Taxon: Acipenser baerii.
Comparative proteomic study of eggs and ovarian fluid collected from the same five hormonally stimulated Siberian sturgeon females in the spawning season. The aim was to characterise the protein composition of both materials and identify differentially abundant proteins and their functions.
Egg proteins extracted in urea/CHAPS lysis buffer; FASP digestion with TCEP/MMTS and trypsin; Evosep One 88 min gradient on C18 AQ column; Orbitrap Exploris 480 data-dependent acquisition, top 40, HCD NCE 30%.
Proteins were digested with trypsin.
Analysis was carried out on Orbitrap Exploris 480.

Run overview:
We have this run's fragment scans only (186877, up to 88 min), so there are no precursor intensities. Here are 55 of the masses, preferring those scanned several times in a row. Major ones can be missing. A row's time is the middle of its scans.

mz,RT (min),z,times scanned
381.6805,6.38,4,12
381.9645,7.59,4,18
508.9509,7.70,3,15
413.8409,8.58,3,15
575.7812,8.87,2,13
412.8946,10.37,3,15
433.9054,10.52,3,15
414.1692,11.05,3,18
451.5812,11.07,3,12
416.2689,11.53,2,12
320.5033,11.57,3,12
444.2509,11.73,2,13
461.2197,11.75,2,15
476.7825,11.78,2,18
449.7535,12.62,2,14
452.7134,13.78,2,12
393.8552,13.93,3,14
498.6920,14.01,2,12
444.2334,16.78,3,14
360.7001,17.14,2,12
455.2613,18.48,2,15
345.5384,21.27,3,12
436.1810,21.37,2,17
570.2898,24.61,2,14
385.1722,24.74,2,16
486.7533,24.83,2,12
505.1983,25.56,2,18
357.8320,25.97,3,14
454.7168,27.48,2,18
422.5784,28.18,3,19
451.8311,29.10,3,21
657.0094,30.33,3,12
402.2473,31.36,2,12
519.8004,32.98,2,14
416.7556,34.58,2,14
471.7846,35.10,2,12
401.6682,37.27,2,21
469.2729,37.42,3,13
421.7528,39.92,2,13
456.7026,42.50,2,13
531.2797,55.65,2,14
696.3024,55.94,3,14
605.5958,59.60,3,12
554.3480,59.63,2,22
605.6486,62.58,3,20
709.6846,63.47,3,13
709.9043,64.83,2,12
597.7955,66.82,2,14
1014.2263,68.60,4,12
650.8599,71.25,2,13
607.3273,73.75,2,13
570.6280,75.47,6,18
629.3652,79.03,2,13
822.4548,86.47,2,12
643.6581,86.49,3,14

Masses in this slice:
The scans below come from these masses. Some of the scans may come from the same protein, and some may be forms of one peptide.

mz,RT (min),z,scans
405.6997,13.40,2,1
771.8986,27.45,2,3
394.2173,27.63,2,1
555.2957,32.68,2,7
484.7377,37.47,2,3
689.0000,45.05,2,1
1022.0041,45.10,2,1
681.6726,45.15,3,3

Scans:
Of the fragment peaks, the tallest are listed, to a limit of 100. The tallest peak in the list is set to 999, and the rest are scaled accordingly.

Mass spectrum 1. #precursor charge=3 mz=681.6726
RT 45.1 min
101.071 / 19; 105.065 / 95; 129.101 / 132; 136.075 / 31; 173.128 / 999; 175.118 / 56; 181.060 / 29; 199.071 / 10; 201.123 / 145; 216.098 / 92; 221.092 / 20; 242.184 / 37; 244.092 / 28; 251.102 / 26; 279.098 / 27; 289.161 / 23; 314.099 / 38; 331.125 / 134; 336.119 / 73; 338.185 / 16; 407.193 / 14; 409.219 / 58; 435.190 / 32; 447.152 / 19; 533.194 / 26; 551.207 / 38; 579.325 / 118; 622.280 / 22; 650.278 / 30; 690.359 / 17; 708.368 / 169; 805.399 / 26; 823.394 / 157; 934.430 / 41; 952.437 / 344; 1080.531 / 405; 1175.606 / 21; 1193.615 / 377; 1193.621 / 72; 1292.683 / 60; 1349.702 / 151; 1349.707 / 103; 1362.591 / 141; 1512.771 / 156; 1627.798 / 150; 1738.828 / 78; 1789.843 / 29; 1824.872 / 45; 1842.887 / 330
Explained peaks:
175.118 y1 +R
338.185 y2 +Y
409.219 y3 +A
579.325 y5 +GI
708.368 y6 +E
823.394 y7 +D
952.437 y8 +E
1080.531 y9 +K
1193.615 y10 +L
1292.683 y11 +V
1349.707 y12 +G
1512.771 y13 +Y
1627.798 y14 +D
1842.887 y16 +SQ
201.123 b2 +SI
690.359 y6-H2O
934.430 y8-H2O
1175.606 y10-H2O
1738.828 y15-NH3
1824.872 y16-H2O
173.128 a2
216.098 internal SQ
221.092 internal YG
242.184 internal LK
244.092 internal QD
251.102 internal DY-CO
279.098 internal DY
331.125 internal SQD
336.119 internal DYG
435.190 internal DYGV
101.071 Imm-Q
136.075 Imm-Y
Sequence: SISQDYGVLKEDEGIAYR
Match probability: 99%

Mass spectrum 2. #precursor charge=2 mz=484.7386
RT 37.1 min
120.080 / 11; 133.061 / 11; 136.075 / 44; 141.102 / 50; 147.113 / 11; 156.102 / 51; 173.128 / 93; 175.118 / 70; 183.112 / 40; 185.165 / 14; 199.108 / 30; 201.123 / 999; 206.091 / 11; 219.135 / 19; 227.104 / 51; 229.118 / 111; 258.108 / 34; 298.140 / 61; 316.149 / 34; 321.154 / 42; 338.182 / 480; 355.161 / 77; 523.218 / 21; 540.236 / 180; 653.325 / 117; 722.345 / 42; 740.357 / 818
Explained peaks:
175.118 y1 +R
338.182 y2 +Y
540.236 y4 +SD
653.325 y5 +L
740.357 y6 +S
229.118 b2 +DI
316.149 b3 +S
321.154 y2-NH3
523.218 y4-NH3
722.345 y6-H2O
298.140 b3-H2O
201.123 a2
136.075 Imm-Y
Sequence: DISLSDYR
Match probability: 99%

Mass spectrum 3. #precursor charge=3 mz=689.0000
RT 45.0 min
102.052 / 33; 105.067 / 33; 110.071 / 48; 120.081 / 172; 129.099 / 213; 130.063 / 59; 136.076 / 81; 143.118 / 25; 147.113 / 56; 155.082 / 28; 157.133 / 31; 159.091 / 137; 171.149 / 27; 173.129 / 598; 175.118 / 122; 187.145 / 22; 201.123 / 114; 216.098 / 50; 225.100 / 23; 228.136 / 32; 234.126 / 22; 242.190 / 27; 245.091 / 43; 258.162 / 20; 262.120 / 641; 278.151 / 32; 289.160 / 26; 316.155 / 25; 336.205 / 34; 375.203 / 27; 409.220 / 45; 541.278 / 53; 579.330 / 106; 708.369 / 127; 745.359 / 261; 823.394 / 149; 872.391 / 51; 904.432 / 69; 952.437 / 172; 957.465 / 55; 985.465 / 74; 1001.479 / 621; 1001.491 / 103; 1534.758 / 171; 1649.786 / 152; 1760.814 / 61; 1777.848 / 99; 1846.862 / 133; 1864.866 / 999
Relative to scan 1, the neutral mass is about 21.98 Da heavier. The peaks in common include that scan's b2, y1, y3, y5, y6, y7 and y8. Shifted by that mass: that scan's y14 to 1649.786, y16 to 1864.866.
Explained peaks:
175.118 y1 +R
409.220 y3 +AY
579.330 y5 +GI
708.369 y6 +E
823.394 y7 +D
952.437 y8 +E
1649.786 y14
1777.848 y15 +Q
1864.866 y16 +S
201.123 b2 +SI
872.391 b8
985.465 b9 +L
1760.814 y15-NH3
1846.862 y16-H2O
173.129 a2
957.465 a9
216.098 internal SQ
136.076 Imm-Y
Sequence: SISQDYGVLKEDEGIAYR with a sodium ion in place of a proton (+21.982 Da) (unlocalised)
Match probability: 90%

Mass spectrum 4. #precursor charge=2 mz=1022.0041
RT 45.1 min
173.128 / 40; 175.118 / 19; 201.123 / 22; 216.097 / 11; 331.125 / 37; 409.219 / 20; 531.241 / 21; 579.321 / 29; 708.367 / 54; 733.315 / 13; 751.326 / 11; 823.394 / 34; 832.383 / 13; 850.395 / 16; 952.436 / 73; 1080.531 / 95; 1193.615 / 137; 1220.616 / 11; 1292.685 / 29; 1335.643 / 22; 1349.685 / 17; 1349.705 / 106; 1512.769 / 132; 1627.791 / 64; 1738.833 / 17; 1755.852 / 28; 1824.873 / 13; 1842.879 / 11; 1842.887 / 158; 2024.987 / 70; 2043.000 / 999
Same neutral mass as scan 1, at another charge and at about the same time. Shared peaks include that scan's y8, y9, y10, y11, y12, y13, y14 and y16.
Explained peaks:
175.118 y1 +R
409.219 y3 +AY
579.321 y5 +GI
708.367 y6 +E
823.394 y7 +D
952.436 y8 +E
1080.531 y9 +K
1193.615 y10 +L
1292.685 y11 +V
1349.705 y12 +G
1512.769 y13 +Y
1627.791 y14 +D
1755.852 y15 +Q
1842.887 y16 +S
201.123 b2 +SI
531.241 b5 +SQD
751.326 b7 +YG
850.395 b8 +V
1220.616 b11 +LKE
1335.643 b12 +D
1738.833 y15-NH3
1824.873 y16-H2O
733.315 b7-H2O
832.383 b8-H2O
173.128 a2
2043.000 precursor
216.097 internal SQ
331.125 internal SQD
Sequence: SISQDYGVLKEDEGIAYR
Match probability: 99%

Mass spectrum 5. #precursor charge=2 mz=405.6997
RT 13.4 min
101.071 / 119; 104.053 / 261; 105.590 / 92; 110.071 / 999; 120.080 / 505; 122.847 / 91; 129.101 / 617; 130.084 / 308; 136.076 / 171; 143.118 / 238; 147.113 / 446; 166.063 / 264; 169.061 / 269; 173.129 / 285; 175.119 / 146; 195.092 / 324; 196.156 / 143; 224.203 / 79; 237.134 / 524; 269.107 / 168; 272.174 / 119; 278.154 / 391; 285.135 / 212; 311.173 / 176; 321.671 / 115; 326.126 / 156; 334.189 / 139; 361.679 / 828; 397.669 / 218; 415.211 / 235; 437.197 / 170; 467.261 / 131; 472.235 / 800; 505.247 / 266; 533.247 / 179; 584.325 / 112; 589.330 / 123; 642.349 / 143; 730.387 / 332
Explained peaks:
147.113 y1 +K
278.154 y2 +M
415.211 y3 +H
472.235 y4 +G
321.671 y6^2 +GL
169.061 b2 +(-17.03)-QG
533.247 b6
129.101 y1-H2O
130.084 y1-NH3
326.126 internal GHM
101.071 Imm-Q
104.053 Imm-M
110.071 Imm-H
Sequence: (-17.03)-QGGLGHMK
Match probability: 85%
Close rivals: none of these [15%]

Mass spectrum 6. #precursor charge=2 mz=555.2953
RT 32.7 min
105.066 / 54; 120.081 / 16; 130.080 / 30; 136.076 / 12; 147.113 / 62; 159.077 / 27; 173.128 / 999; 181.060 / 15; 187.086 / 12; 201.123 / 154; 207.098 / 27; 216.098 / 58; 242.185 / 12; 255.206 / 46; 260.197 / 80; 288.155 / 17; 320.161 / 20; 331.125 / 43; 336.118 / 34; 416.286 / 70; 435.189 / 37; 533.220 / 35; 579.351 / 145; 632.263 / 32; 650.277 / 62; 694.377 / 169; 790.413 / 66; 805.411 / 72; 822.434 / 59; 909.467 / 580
Compared with scan 4, this peptide measures about 933.42 Da lighter. Shared peaks include scan 4's b2. Moved by the same mass: that scan's y9 to 147.113 (y1 here), y10 to 260.197 (y2 here), y12 to 416.286 (y4 here), y13 to 579.351 (y5 here), y14 to 694.377 (y6 here).
Explained peaks:
147.113 y1 +K
260.197 y2 +L
416.286 y4 +GV
579.351 y5 +Y
694.377 y6 +D
822.434 y7 +Q
909.467 y8 +S
201.123 b2 +SI
288.155 b3 +S
242.185 y2-H2O
805.411 y7-NH3
173.128 a2
216.098 internal SQ
320.161 internal YGV
331.125 internal SQD
336.118 internal DYG
435.189 internal DYGV
136.076 Imm-Y
Sequence: SISQDYGVLK
Match probability: 99%

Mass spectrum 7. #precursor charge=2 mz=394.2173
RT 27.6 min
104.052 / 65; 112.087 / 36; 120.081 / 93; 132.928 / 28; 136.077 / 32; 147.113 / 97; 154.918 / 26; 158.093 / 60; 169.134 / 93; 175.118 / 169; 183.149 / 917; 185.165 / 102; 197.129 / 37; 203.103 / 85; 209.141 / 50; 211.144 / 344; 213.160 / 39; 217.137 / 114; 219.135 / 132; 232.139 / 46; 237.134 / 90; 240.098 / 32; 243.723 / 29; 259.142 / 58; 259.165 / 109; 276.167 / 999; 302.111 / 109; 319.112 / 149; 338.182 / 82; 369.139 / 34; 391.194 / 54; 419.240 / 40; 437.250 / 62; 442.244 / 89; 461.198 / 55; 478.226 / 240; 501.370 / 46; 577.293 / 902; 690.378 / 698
Explained peaks:
175.118 y1 +R
276.167 y2 +T
391.194 y3 +D
478.226 y4 +S
577.293 y5 +V
690.378 y6 +L
211.144 b2 +PL
158.093 y1-NH3
259.142 y2-NH3
461.198 y4-NH3
183.149 a2
185.165 internal LV-CO
213.160 internal LV
112.087 Imm-R-NH3
Sequence: PLVSDTR
Match probability: 99%

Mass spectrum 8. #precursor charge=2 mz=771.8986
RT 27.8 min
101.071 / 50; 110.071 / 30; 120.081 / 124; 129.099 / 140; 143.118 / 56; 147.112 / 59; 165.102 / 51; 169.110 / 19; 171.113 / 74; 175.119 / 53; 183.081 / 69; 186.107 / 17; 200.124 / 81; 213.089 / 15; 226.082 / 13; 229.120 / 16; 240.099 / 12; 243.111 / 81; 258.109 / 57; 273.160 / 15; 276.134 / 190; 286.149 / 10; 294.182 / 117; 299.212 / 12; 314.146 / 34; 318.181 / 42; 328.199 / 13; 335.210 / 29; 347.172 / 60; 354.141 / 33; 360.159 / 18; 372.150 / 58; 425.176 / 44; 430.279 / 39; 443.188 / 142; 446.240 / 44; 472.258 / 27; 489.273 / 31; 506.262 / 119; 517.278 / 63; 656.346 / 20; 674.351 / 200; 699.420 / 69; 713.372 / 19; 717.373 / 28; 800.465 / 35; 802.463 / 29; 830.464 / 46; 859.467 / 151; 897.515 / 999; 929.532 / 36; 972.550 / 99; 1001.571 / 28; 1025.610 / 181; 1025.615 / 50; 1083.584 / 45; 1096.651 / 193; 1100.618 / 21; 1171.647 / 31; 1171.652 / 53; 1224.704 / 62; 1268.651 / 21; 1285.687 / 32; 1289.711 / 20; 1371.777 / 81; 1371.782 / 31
Explained peaks:
147.112 y1 +K
294.182 y2 +F
506.262 y4 +PD
674.351 y6 +PA
859.467 y8 +GK
972.550 y9 +I
1100.618 y10 +Q
1171.647 y11 +A
1285.687 y12 +N
258.109 b3 +(+42.01)-SAG
372.150 b4 +N
443.188 b5 +A
656.346 y6-H2O
1083.584 y10-NH3
240.099 b3-H2O
354.141 b4-H2O
425.176 b5-H2O
243.111 internal AGN
314.146 internal NAQ
101.071 Imm-Q
120.081 Imm-F
Sequence: (+42.01)-SAGNAQIGKPAPDFK
Match probability: 99%
Probably co-isolated: AVFQAKPTPLSVQR [z=2] - b2 171.113, y1 175.119, b3 318.181, b4 446.240, b5 517.278, y6 699.420, y7 800.465, y8 897.515, y9 1025.610, y10 1096.651, y11 1224.704, y12 1371.777

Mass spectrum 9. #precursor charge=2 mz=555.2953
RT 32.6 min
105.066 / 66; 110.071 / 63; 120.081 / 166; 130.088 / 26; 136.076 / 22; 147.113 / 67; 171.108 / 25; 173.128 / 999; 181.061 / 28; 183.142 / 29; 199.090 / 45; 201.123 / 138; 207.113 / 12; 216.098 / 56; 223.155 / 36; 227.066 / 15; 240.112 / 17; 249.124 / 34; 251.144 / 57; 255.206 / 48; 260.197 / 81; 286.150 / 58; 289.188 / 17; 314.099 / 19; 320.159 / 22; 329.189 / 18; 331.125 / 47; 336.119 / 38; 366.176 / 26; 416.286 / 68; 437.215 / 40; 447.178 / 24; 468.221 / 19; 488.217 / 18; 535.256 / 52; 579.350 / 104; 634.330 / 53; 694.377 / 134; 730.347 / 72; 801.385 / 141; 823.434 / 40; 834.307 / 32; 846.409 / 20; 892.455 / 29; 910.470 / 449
Same precursor as scan 6 and at about the same time. Recurring here: that scan's b2, y1, y2, y4, y5 and y6.
Explained peaks:
147.113 y1 +K
260.197 y2 +L
416.286 y4 +GV
579.350 y5 +Y
694.377 y6 +D
201.123 b2 +SI
130.088 y1-NH3
173.128 a2
216.098 internal SQ
320.159 internal YGV
331.125 internal SQD
336.119 internal DYG
136.076 Imm-Y
Sequence: SISQDYGVLK
Match probability: 99%

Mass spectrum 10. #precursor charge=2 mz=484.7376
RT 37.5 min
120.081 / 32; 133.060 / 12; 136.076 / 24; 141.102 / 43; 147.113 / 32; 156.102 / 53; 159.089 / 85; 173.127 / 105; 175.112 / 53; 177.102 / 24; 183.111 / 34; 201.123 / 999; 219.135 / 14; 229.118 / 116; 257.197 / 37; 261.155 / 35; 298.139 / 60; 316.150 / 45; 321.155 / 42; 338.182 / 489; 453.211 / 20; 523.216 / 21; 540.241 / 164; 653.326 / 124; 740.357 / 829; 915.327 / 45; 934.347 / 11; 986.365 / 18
Same precursor as scan 2 and at about the same time. Shared peaks include scan 2's b2, b3, y2, y4, y5 and y6.
Explained peaks:
338.182 y2 +YR
453.211 y3 +D
540.241 y4 +S
653.326 y5 +L
740.357 y6 +S
229.118 b2 +DI
316.150 b3 +S
321.155 y2-NH3
523.216 y4-NH3
298.139 b3-H2O
201.123 a2
136.076 Imm-Y
Sequence: DISLSDYR
Match probability: 99%

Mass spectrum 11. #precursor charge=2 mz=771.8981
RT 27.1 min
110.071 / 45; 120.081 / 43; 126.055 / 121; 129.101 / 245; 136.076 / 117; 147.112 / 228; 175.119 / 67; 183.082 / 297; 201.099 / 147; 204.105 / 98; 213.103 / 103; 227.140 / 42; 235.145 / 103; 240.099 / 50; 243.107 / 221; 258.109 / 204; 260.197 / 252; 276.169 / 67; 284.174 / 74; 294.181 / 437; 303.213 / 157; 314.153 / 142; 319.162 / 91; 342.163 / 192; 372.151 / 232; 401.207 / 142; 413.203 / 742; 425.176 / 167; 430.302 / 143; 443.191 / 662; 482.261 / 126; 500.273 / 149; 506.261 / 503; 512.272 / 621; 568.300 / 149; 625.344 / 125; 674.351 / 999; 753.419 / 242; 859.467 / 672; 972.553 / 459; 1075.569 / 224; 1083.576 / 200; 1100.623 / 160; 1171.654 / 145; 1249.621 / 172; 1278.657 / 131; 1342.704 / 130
Same precursor as scan 8. Recurring here: that scan's y1, y2, y4, y6, y8, y9, y10 and y11.
Explained peaks:
147.112 y1 +K
294.181 y2 +F
506.261 y4 +PD
674.351 y6 +PA
859.467 y8 +GK
972.553 y9 +I
1100.623 y10 +Q
1171.654 y11 +A
1342.704 y13 +GN
258.109 b3 +(+42.01)-SAG
372.151 b4 +N
443.191 b5 +A
1249.621 b13
129.101 y1-H2O
276.169 y2-H2O
1083.576 y10-NH3
240.099 b3-H2O
425.176 b5-H2O
243.107 internal AGN
120.081 Imm-F
Sequence: (+42.01)-SAGNAQIGKPAPDFK
Match probability: 99%

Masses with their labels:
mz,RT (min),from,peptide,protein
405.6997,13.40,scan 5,(-17.03)-QGGLGHMK,thioredoxin-dependent peroxiredoxin (A0A444U9U0)
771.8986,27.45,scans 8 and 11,(+42.01)-SAGNAQIGKPAPDFK,thioredoxin-dependent peroxiredoxin (A0A444U9U0)
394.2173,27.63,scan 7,PLVSDTR,thioredoxin-dependent peroxiredoxin (A0A444U9U0)
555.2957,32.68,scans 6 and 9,SISQDYGVLK,thioredoxin-dependent peroxiredoxin (A0A444U9U0)
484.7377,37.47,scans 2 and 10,DISLSDYR,thioredoxin-dependent peroxiredoxin (A0A444U9U0)
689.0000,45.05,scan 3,"SISQDYGVLKEDEGIAYR plus a sodium ion in place of a proton (+21.982 Da), site not determined",thioredoxin-dependent peroxiredoxin (A0A444U9U0)
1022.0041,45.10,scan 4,SISQDYGVLKEDEGIAYR,thioredoxin-dependent peroxiredoxin (A0A444U9U0)
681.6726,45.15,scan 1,SISQDYGVLKEDEGIAYR,thioredoxin-dependent peroxiredoxin (A0A444U9U0)

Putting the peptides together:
- Scans 1, 2, 3, 4, 5, 6, 7, 8, 9, 10 and 11: 6 peptides of thioredoxin-dependent peroxiredoxin (EOD39_6541, A0A444U9U0, Acipenser ruthenus). These scans cover residues 2-16, 28-35, 94-101, 103-109 and 111-128 of its 198 residues.